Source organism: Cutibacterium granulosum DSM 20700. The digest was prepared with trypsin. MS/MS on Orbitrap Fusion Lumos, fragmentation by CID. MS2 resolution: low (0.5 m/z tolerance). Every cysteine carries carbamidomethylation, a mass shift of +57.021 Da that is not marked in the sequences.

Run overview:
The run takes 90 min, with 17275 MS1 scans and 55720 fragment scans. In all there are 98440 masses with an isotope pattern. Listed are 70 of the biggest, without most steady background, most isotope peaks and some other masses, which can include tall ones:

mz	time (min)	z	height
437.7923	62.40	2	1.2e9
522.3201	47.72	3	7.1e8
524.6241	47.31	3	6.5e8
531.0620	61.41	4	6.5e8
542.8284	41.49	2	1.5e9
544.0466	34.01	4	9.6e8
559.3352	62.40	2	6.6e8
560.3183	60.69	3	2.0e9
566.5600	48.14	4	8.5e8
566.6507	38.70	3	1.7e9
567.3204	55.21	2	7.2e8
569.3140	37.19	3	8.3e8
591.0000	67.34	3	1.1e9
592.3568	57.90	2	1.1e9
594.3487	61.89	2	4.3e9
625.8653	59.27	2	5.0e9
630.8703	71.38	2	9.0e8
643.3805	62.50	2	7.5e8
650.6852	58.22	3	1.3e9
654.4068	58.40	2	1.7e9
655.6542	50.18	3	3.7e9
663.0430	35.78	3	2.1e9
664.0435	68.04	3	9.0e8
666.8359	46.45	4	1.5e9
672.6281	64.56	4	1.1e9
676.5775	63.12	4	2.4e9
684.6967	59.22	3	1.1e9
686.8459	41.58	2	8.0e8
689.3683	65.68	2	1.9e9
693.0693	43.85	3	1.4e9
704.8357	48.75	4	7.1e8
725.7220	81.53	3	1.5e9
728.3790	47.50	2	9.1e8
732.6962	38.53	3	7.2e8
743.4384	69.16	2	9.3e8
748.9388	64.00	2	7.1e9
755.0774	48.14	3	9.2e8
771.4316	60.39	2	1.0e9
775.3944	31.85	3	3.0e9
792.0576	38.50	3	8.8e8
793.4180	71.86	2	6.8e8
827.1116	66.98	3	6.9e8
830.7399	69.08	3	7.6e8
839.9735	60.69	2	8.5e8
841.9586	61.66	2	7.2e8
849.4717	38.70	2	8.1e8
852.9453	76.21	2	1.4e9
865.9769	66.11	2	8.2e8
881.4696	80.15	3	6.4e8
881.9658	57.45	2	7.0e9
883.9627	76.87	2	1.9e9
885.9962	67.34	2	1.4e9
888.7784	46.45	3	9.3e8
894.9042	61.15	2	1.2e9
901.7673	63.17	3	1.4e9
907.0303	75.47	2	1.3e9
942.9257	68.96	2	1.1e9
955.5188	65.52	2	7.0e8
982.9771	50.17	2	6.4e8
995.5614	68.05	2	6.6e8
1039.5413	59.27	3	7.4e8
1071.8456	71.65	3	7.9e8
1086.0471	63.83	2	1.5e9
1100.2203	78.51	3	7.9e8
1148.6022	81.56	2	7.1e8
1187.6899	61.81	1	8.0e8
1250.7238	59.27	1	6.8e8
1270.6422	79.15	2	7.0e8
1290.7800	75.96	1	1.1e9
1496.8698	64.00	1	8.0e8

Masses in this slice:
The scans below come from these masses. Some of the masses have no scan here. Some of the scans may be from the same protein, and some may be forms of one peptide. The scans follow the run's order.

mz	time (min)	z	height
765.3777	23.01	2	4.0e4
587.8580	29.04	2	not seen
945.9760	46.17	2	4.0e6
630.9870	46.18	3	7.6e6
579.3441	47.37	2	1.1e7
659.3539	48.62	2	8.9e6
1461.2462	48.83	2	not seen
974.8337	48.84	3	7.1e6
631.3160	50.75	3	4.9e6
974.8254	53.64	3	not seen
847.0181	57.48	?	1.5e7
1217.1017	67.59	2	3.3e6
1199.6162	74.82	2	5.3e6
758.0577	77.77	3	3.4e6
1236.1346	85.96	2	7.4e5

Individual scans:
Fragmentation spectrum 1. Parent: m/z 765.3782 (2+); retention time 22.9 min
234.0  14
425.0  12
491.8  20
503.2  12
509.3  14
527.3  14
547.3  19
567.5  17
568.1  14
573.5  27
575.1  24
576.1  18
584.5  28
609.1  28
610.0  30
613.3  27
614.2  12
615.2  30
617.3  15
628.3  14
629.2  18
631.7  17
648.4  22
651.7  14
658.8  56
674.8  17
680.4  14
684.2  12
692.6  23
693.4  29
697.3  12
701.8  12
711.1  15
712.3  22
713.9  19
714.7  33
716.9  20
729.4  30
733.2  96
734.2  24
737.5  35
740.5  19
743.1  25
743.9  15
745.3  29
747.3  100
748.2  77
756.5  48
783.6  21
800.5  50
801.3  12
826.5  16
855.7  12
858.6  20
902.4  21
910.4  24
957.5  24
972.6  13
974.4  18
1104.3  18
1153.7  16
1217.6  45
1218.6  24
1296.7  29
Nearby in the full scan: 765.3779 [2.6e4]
Ion assignments: no assignments
Call: no reliable match

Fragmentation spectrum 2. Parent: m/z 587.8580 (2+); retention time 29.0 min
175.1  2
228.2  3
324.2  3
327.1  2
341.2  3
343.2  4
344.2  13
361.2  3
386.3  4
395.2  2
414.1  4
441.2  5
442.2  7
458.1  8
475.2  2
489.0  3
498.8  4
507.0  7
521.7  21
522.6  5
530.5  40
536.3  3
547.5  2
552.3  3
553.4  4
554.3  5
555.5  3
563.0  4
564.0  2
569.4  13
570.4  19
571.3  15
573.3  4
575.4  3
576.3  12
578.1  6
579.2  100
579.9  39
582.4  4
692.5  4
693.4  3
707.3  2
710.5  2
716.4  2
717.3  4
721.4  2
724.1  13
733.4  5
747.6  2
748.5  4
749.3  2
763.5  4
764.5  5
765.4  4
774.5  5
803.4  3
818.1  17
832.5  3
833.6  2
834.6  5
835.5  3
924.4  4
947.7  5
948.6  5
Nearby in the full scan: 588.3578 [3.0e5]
Ion assignments: {"precursor-H2O^2": 579.2, "b10^2": 530.5, "y4": 442.2, "y8": 834.6, "y9": 947.7, "b7": 733.4, "y7": 763.5, "y6": 692.5, "y3": 343.2, "b2": 228.2, "b8": 832.5, "b3": 341.2, "y8 isotope": 835.5, "b3-NH3": 324.2, "b4-NH3": 395.2, "b7-NH3": 716.4}
Call: QVLAAHLVARP
How sure: confident

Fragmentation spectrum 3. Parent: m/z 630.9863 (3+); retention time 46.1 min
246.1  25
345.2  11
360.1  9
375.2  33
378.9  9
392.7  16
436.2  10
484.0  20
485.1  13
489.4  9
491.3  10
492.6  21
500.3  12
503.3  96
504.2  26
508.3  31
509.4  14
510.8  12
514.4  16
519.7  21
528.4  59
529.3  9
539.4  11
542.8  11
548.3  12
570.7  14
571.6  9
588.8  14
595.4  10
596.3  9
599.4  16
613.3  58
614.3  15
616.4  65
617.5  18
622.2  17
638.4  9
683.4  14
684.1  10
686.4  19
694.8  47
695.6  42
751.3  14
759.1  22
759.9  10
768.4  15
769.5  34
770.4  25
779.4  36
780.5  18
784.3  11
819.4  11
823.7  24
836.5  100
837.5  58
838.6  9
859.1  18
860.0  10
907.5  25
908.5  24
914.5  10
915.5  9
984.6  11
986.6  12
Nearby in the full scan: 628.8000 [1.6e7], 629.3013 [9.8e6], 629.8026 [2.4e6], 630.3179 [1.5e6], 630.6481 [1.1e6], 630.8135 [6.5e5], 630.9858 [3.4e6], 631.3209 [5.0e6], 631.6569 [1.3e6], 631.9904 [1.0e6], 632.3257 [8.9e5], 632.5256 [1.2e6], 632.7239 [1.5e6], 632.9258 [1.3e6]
Ion assignments: {"y7": 836.5, "y4": 503.3, "y5": 616.4, "b10^2": 528.4, "y7 isotope": 837.5, "b13^2": 694.8, "y6": 779.4, "y3": 375.2, "y4 isotope": 504.2, "y8": 907.5, "y2": 246.1, "b15^2": 823.7, "y5 isotope": 617.5, "b16^2": 859.1, "y6 isotope": 780.5, "y5-NH3": 599.4, "y9^2": 510.8, "y7-NH3": 819.4, "b9": 984.6, "b7": 784.3, "b8^2": 436.2, "b12^2": 638.4}
Call: YGHVNNVSLAGYLQEAR
How sure: confident

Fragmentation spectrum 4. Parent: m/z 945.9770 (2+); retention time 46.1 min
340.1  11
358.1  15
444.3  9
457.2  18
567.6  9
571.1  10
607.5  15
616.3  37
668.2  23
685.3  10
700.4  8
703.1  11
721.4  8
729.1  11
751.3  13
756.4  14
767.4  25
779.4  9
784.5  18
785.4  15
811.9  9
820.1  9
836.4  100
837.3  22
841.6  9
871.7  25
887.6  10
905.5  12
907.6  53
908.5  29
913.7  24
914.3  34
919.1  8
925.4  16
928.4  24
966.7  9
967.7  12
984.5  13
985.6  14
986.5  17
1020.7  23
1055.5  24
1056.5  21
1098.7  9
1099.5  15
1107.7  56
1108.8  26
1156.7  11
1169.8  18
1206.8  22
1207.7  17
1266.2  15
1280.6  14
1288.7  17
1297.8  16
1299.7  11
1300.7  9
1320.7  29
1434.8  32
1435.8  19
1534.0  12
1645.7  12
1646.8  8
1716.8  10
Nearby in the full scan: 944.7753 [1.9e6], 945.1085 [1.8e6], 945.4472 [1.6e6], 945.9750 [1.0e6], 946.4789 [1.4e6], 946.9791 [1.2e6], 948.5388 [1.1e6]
The same neutral mass as scan 3, at another charge and at about the same time. Recurring here: that scan's b7, b9, y5, y6, y7 and y8.
Ion assignments: {"y7": 836.4, "y10": 1107.7, "y8": 907.6, "y5": 616.3, "y13": 1434.8, "y8 isotope": 908.5, "y12": 1320.7, "y10 isotope": 1108.8, "b7-NH3 or y14^2": 767.4, "b10": 1055.5, "y9": 1020.7, "b6-NH3": 668.2, "y7 isotope": 837.3, "y11": 1206.8, "y13 isotope": 1435.8, "b4": 457.2, "b7": 784.5, "y11 isotope": 1207.7, "b3": 358.1, "a7": 756.4, "b9": 984.5, "y14": 1534.0, "b15": 1645.7, "b3-H2O": 340.1, "b16": 1716.8, "b6": 685.3, "b5": 571.1, "b9-H2O": 966.7, "y6": 779.4, "b15 isotope": 1646.8}
Call: YGHVNNVSLAGYLQEAR
How sure: confident

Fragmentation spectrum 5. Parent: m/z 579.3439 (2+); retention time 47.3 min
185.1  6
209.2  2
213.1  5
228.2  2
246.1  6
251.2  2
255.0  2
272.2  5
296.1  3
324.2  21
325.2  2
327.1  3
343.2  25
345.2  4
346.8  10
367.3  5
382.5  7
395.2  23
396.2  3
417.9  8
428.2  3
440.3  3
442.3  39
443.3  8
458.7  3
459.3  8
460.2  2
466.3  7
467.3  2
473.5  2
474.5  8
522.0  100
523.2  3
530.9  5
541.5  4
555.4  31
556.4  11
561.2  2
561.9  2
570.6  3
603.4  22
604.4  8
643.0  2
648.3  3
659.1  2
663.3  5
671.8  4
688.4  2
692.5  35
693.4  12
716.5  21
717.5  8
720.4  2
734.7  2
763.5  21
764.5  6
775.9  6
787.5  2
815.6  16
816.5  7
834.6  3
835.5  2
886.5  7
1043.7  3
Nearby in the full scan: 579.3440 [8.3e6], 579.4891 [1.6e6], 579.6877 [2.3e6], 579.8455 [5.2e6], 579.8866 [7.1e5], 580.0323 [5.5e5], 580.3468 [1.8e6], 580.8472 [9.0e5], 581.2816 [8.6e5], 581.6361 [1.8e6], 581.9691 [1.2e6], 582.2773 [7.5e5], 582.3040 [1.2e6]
Relative to scan 2, this peptide measures about 17.03 Da lighter. Recurring here: scan 2's y3, y4, y6, y7 and y8. Moved by the same mass, divided by the ion's charge: scan 2's b3 to 324.2, b7 to 716.5, b8 to 815.6, b10^2 to 522.0.
Ion assignments: {"b10^2": 522.0, "y4": 442.3, "y6": 692.5, "y5": 555.4, "y3": 343.2, "b4": 395.2, "b6": 603.4, "y7": 763.5, "b7": 716.5, "b3": 324.2, "b8": 815.6, "y6 isotope": 693.4, "y5 isotope": 556.4, "y6^2": 346.8, "y8^2": 417.9, "y4 isotope": 443.3, "b7 isotope": 717.5, "b6 isotope": 604.4, "y9^2": 474.5, "b9": 886.5, "b5": 466.3, "y7 isotope": 764.5, "a4": 367.3, "y2": 272.2, "b4 isotope": 396.2, "y8": 834.6, "b5 isotope": 467.3, "a7": 688.4, "y8 isotope": 835.5}
Call: (-17.03)-QVLAAHLVARP
How sure: confident

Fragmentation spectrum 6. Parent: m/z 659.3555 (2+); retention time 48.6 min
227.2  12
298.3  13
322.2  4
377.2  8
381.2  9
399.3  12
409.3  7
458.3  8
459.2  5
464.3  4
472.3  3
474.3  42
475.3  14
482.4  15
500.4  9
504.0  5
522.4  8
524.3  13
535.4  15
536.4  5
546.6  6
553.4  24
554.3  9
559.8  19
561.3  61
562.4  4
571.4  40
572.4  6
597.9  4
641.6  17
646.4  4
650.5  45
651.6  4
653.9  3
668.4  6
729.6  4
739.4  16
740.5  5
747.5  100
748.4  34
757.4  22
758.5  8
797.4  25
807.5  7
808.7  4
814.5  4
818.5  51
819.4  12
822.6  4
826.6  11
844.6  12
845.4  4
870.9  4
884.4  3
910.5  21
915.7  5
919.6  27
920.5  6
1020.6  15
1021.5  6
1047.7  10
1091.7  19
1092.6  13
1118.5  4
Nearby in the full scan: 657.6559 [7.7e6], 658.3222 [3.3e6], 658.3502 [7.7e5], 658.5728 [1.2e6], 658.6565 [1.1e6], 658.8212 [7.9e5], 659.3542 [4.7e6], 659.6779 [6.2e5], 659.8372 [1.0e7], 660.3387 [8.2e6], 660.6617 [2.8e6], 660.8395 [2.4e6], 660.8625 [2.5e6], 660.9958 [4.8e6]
Ion assignments: {"y6": 747.5, "y5": 561.3, "y7": 818.5, "precursor-H2O^2": 650.5, "y4": 474.3, "b6": 571.4, "y6 isotope": 748.4, "y8": 919.6, "b6-H2O": 553.4, "b7": 757.4, "y10": 1091.7, "b7-H2O": 739.4, "y9": 1020.6, "b5-H2O": 482.4, "y4 isotope": 475.3, "b3": 298.3, "y10 isotope": 1092.6, "b8": 844.6, "b2": 227.2, "y7 isotope": 819.4, "b4": 399.3, "b8-H2O": 826.6, "b6-H2O isotope": 554.3, "b4-H2O": 381.2, "b5": 500.4, "y3": 377.2, "b7 isotope": 758.5, "y9 isotope": 1021.5, "y10^2": 546.6, "y8 isotope": 920.5, "b6 isotope": 572.4, "b8 isotope": 845.4, "y5 isotope": 562.4, "a5": 472.3}
Call: ILATTAWSPAMR
How sure: confident

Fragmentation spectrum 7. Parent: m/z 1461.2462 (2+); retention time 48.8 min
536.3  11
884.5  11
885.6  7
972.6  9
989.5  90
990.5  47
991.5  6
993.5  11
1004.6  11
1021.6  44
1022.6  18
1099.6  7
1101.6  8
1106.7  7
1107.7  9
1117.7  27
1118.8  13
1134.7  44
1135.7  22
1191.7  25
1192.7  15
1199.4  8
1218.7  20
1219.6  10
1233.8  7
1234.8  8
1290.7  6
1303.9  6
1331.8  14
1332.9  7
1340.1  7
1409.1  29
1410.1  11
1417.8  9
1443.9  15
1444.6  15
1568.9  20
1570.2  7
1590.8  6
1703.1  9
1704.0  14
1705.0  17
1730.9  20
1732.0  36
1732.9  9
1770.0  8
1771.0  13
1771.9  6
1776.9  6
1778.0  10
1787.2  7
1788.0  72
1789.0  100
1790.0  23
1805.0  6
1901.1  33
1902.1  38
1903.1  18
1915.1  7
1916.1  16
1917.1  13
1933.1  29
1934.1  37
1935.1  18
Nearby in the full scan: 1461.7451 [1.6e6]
Ion assignments: {"y8": 989.5, "y16": 1788.0, "y8 isotope": 990.5, "b10": 1021.6, "b11": 1134.7, "y17 isotope": 1902.1, "b19 isotope": 1934.1, "y17": 1901.1, "b19": 1933.1, "b11-NH3 or y9": 1117.7, "b12": 1191.7, "b11 isotope": 1135.7, "y15": 1730.9, "y10": 1218.7, "b10 isotope": 1022.6, "b17 isotope": 1705.0, "b19-NH3": 1916.1, "b12 isotope": 1192.7, "b17": 1704.0, "y11": 1331.8, "y16-NH3": 1771.0, "b19-NH3 isotope": 1917.1, "y4": 536.3, "b9": 884.5, "b10-NH3": 1004.6, "y10 isotope": 1219.6, "y8-NH3": 972.6, "y23^2": 1234.8, "y16-H2O": 1770.0, "y22^2": 1199.4, "a11": 1106.7, "b9 isotope": 885.6, "b18-H2O": 1787.2, "y9-H2O": 1099.6, "b19-H2O": 1915.1, "y11 isotope": 1332.9, "y16-NH3 isotope": 1771.9, "b18": 1805.0, "b16": 1590.8}
Call: IVLQASSNAHLGPSSQLTQPQVEEMTR
How sure: probable

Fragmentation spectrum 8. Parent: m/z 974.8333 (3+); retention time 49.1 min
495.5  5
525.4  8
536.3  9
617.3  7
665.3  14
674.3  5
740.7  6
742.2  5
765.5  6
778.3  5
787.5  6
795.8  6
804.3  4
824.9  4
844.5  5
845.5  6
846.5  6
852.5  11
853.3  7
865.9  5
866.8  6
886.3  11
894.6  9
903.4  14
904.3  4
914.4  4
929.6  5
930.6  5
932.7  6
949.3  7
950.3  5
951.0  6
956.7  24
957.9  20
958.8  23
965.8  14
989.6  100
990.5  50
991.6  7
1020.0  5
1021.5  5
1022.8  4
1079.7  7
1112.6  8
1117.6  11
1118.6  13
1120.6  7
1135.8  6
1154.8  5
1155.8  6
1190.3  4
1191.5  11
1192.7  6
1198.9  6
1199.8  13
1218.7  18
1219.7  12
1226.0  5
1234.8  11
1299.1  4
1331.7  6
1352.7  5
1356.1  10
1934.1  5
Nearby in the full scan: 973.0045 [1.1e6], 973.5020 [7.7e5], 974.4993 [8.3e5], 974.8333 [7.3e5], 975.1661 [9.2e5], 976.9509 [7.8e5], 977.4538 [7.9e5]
Ion assignments: {"y8": 989.6, "y8 isotope": 990.5, "y10": 1218.7, "y5": 665.3, "b18^2": 903.4, "y10 isotope": 1219.7, "y9": 1117.6, "b17^2": 852.5, "y23^2": 1234.8, "b12": 1191.5, "y16^2": 894.6, "y4": 536.3, "b5": 525.4, "b21^2": 1079.7, "y11": 1331.7, "y21^2": 1155.8, "b12 isotope": 1192.7, "y17^2": 951.0, "y15^2": 865.9, "y8^2": 495.5, "b10": 1021.5, "y22-H2O^2": 1190.3}
Call: IVLQASSNAHLGPSSQLTQPQVEEMTR with an M+1 precursor
How sure: possible
Lower-ranked matches: IVLQASSN(+0.98)AHLGPSSQLTQPQVEEMTR (unlikely); IVLQASSNAHLGPSSQLTQ(+0.98)PQVEEMTR (unlikely); IVLQASSNAHLGPSSQLTQPQ(+0.98)VEEMTR (unlikely)

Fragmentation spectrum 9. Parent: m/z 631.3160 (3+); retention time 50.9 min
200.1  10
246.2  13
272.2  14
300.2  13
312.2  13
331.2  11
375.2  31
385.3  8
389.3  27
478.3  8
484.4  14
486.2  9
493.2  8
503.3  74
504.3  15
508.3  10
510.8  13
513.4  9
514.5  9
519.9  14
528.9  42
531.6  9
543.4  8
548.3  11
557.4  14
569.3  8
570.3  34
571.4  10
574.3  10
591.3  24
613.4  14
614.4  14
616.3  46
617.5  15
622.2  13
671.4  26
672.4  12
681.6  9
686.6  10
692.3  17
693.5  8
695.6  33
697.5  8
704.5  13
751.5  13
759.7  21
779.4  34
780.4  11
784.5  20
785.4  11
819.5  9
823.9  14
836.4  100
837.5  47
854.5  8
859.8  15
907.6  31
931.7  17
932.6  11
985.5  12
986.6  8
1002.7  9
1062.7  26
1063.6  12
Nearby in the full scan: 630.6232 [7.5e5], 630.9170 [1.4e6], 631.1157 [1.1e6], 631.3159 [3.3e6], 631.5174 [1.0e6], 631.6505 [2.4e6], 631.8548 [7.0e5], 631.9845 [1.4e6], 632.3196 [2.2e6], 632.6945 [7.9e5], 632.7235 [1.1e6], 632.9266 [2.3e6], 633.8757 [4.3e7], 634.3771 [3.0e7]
Relative to scan 4, this peptide measures about 0.99 Da heavier. Recurring here: that scan's y5, y6, y7 and y8.
Ion assignments: {"y7": 836.4, "y4": 503.3, "y7 isotope": 837.5, "y5": 616.3, "b10^2": 528.9, "y6": 779.4, "b13^2": 695.6, "y3": 375.2, "y8": 907.6, "y4 isotope": 504.3, "y5 isotope": 617.5, "b10-H2O^2": 519.9, "b15^2": 823.9, "b11^2": 557.4, "y2": 246.2, "y9^2": 510.8, "b9": 985.5, "b11-H2O^2": 548.3, "y6 isotope": 780.4, "y4-NH3": 486.2, "b9 isotope": 986.6, "a5": 543.4, "b9^2": 493.2}
Call: YGHVNN(+0.98)VSLAGYLQEAR
How sure: likely
Lower-ranked matches: YGHVN(+0.98)NVSLAGYLQEAR (unlikely)
The peaks do not settle the modification site.

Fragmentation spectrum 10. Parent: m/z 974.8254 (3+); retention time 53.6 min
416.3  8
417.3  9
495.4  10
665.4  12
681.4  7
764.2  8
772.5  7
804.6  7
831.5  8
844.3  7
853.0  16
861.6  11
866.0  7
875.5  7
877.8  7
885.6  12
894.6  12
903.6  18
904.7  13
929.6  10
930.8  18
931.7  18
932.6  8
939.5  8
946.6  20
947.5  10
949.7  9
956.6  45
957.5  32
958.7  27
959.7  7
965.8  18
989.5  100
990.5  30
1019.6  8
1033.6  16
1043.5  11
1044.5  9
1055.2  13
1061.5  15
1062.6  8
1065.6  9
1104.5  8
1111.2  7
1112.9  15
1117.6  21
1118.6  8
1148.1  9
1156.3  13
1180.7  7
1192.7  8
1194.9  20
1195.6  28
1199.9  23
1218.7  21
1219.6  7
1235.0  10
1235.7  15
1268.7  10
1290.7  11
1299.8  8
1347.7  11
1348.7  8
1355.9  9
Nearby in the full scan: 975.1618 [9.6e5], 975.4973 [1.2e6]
Relative to scan 7, this peptide measures about 0.98 Da heavier. Recurring here: that scan's y8, y10 and y22^2.
Ion assignments: {"y8": 989.5, "y8 isotope": 990.5, "y22^2": 1199.9, "y9": 1117.6, "y10": 1218.7, "b18^2": 903.6, "b17^2": 853.0, "y20^2": 1112.9, "y19^2": 1055.2, "y21^2": 1156.3, "y16^2 or b18-H2O^2": 894.6, "y5": 665.4, "b9 or y16-H2O^2": 885.6, "y8^2": 495.4, "y25^2": 1355.9, "y18^2": 1019.6, "b12": 1192.7, "y10 isotope": 1219.6, "b7-H2O": 681.4, "y7-NH3": 875.5, "y15^2": 866.0}
Call: IVLQASSN(+0.98)AHLGPSSQLTQPQVEEMTR
How sure: probable

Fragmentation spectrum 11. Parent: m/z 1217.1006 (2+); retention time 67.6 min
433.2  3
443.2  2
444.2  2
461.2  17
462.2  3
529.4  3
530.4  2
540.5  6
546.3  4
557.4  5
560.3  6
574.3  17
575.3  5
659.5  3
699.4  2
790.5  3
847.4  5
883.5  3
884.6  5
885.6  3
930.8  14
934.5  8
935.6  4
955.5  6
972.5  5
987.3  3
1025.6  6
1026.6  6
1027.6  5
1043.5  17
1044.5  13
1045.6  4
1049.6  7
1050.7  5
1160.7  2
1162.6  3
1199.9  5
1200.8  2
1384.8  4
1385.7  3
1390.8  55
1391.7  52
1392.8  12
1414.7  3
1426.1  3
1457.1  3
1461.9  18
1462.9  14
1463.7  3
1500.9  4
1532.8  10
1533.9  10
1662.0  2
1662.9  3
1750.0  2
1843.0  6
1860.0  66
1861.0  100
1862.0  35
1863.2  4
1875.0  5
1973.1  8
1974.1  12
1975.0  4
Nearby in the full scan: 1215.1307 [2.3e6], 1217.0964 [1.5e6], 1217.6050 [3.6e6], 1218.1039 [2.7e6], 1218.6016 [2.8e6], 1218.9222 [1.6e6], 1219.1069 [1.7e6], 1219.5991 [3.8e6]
Ion assignments: {"y18": 1860.0, "y13": 1390.8, "y13 isotope": 1391.7, "y14": 1461.9, "b5": 574.3, "y4 or b4": 461.2, "b10": 1043.5, "y18^2": 930.8, "y14 isotope": 1462.9, "b10 isotope": 1044.5, "y15 isotope": 1533.9, "y15": 1532.8, "y19 or b19": 1973.1, "y9": 934.5, "y10": 1049.6, "y5": 560.3, "b10-NH3": 1026.6, "b9-NH3": 955.5, "b10-H2O": 1025.6, "y18-NH3": 1843.0, "b9": 972.5, "b5-NH3": 557.4, "y10 isotope": 1050.7, "y8": 847.4, "b10-NH3 isotope": 1027.6, "b8-NH3": 884.6, "b5 isotope": 575.3, "a5": 546.3, "b13": 1384.8, "y9 isotope": 935.6, "y11": 1162.6, "b8-NH3 isotope": 885.6, "a4": 433.2, "y19^2": 987.3, "b13 isotope": 1385.7, "y7": 790.5, "y6": 659.5, "b8-H2O": 883.5, "y16 isotope": 1662.9, "y16": 1662.0}
Call: NQAFIPTEAAPMLDSGMVVASQR
How sure: confident

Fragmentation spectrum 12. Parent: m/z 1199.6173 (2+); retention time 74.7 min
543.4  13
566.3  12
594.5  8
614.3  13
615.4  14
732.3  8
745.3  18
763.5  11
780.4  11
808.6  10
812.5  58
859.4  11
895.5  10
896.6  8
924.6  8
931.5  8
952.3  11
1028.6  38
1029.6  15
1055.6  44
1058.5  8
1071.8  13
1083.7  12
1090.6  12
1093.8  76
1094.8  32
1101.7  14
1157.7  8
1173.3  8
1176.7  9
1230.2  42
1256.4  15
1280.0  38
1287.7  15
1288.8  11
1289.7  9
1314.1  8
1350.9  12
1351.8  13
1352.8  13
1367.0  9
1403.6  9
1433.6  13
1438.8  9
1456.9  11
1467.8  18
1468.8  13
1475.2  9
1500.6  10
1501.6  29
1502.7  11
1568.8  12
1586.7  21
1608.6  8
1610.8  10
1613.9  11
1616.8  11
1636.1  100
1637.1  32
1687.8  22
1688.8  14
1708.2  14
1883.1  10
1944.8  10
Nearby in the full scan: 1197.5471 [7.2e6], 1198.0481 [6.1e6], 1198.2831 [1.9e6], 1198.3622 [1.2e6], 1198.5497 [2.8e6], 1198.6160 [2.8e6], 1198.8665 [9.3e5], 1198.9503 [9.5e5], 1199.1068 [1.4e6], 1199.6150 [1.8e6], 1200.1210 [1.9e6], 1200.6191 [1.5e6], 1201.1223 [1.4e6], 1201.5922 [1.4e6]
Ion assignments: {"y16": 1636.1, "y11": 1093.8, "y8": 812.5, "y12": 1280.0, "y11 isotope": 1094.8, "y16 isotope": 1637.1, "b16": 1586.7, "y14": 1467.8, "b8-H2O": 745.3, "b13-H2O": 1287.7, "b12-H2O": 1101.7, "y14 isotope": 1468.8, "b16-H2O": 1568.8, "b13-H2O isotope": 1288.8, "b8": 763.5, "y13": 1367.0, "b10": 931.5}
Call: SAMLAMSAPATSWPALPVVDVAGR
How sure: probable

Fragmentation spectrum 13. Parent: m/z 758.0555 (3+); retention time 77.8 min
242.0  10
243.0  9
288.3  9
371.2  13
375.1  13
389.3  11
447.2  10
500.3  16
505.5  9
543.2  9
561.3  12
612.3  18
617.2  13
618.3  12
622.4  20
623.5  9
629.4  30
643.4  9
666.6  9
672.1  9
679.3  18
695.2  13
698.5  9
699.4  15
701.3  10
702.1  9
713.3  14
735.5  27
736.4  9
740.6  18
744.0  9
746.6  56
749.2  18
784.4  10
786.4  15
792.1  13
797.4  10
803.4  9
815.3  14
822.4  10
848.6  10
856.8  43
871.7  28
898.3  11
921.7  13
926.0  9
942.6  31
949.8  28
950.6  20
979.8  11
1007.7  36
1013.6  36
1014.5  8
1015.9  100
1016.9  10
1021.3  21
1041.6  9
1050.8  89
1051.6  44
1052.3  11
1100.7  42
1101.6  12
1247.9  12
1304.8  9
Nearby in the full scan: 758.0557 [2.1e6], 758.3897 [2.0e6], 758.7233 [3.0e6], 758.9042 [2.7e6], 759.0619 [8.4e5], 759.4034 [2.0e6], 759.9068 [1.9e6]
Ion assignments: {"y19^2": 1050.8, "y15^2 or b16^2": 856.8, "y20^2": 1100.7, "y17^2": 949.8, "y13^2": 735.5, "b19^2": 1021.3, "y11^2": 622.4, "y12^2": 679.3, "y14^2": 792.1, "b4": 375.1, "y5 or b6": 561.3, "b9-H2O": 898.3, "y7": 797.4, "b3-H2O": 242.0, "b6-H2O or y5-H2O": 543.2, "b8": 803.4, "y9^2": 505.5, "y6": 698.5}
Call: ATSDGEELLLFSVIVHDVDGR
How sure: confident

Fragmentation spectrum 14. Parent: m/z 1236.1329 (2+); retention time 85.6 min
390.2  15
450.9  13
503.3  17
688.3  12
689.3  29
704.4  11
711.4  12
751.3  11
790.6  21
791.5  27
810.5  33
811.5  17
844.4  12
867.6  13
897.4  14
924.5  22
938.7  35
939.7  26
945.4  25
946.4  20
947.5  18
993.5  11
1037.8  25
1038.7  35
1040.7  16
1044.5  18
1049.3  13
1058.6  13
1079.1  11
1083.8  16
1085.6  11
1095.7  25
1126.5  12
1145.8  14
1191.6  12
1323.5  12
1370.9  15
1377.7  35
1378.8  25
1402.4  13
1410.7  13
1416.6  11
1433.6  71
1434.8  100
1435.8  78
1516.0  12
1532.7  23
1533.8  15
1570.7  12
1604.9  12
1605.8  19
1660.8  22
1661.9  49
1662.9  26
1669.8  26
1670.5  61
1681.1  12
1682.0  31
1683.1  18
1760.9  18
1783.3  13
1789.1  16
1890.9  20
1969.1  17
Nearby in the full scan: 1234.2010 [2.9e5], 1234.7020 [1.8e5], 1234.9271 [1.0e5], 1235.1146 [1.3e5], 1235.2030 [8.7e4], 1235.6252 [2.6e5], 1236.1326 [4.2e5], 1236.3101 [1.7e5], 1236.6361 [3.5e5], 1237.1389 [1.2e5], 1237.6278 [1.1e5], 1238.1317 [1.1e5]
Ion assignments: no assignments
Call: unassigned

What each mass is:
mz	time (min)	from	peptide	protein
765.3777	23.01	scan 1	unlabelled	-
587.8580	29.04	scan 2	QVLAAHLVARP	Thioesterase (A0A9X5R1V0)
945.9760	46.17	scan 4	YGHVNNVSLAGYLQEAR	Thioesterase (A0A9X5R1V0)
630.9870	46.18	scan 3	YGHVNNVSLAGYLQEAR	Thioesterase (A0A9X5R1V0)
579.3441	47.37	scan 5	(-17.03)-QVLAAHLVARP	Thioesterase (A0A9X5R1V0)
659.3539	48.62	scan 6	ILATTAWSPAMR	Thioesterase (A0A9X5R1V0)
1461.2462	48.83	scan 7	IVLQASSNAHLGPSSQLTQPQVEEMTR	YbjN domain-containing protein (A0A9X5LTS2)
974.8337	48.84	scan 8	IVLQASSNAHLGPSSQLTQPQVEEMTR with an M+1 precursor (uncertain)	YbjN domain-containing protein (A0A9X5LTS2), if the peptide is right
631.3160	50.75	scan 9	YGHVNN(+0.98)VSLAGYLQEAR (site uncertain)	Thioesterase (A0A9X5R1V0)
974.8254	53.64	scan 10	IVLQASSN(+0.98)AHLGPSSQLTQPQVEEMTR	YbjN domain-containing protein (A0A9X5LTS2)
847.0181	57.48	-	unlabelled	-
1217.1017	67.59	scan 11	NQAFIPTEAAPMLDSGMVVASQR	Thioesterase (A0A9X5R1V0)
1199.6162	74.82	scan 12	SAMLAMSAPATSWPALPVVDVAGR	Thioesterase (A0A9X5R1V0)
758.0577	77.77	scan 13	ATSDGEELLLFSVIVHDVDGR	YbjN domain-containing protein (A0A9X5LTS2)
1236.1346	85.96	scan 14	unlabelled	-

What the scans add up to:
- Scans 2, 3, 4, 5, 6, 9, 11 and 12: 5 peptides of Thioesterase (L860_02665, A0A9X5R1V0). These scans cover residues 38-60, 127-150, 169-197 and 277-287 of its 287 residues.
- Scans 7, 10 and 13: 2 peptides of YbjN domain-containing protein (L860_07950, A0A9X5LTS2). These scans cover residues 70-96 and 221-241 of its 319 residues. Scan 8 may belong here too.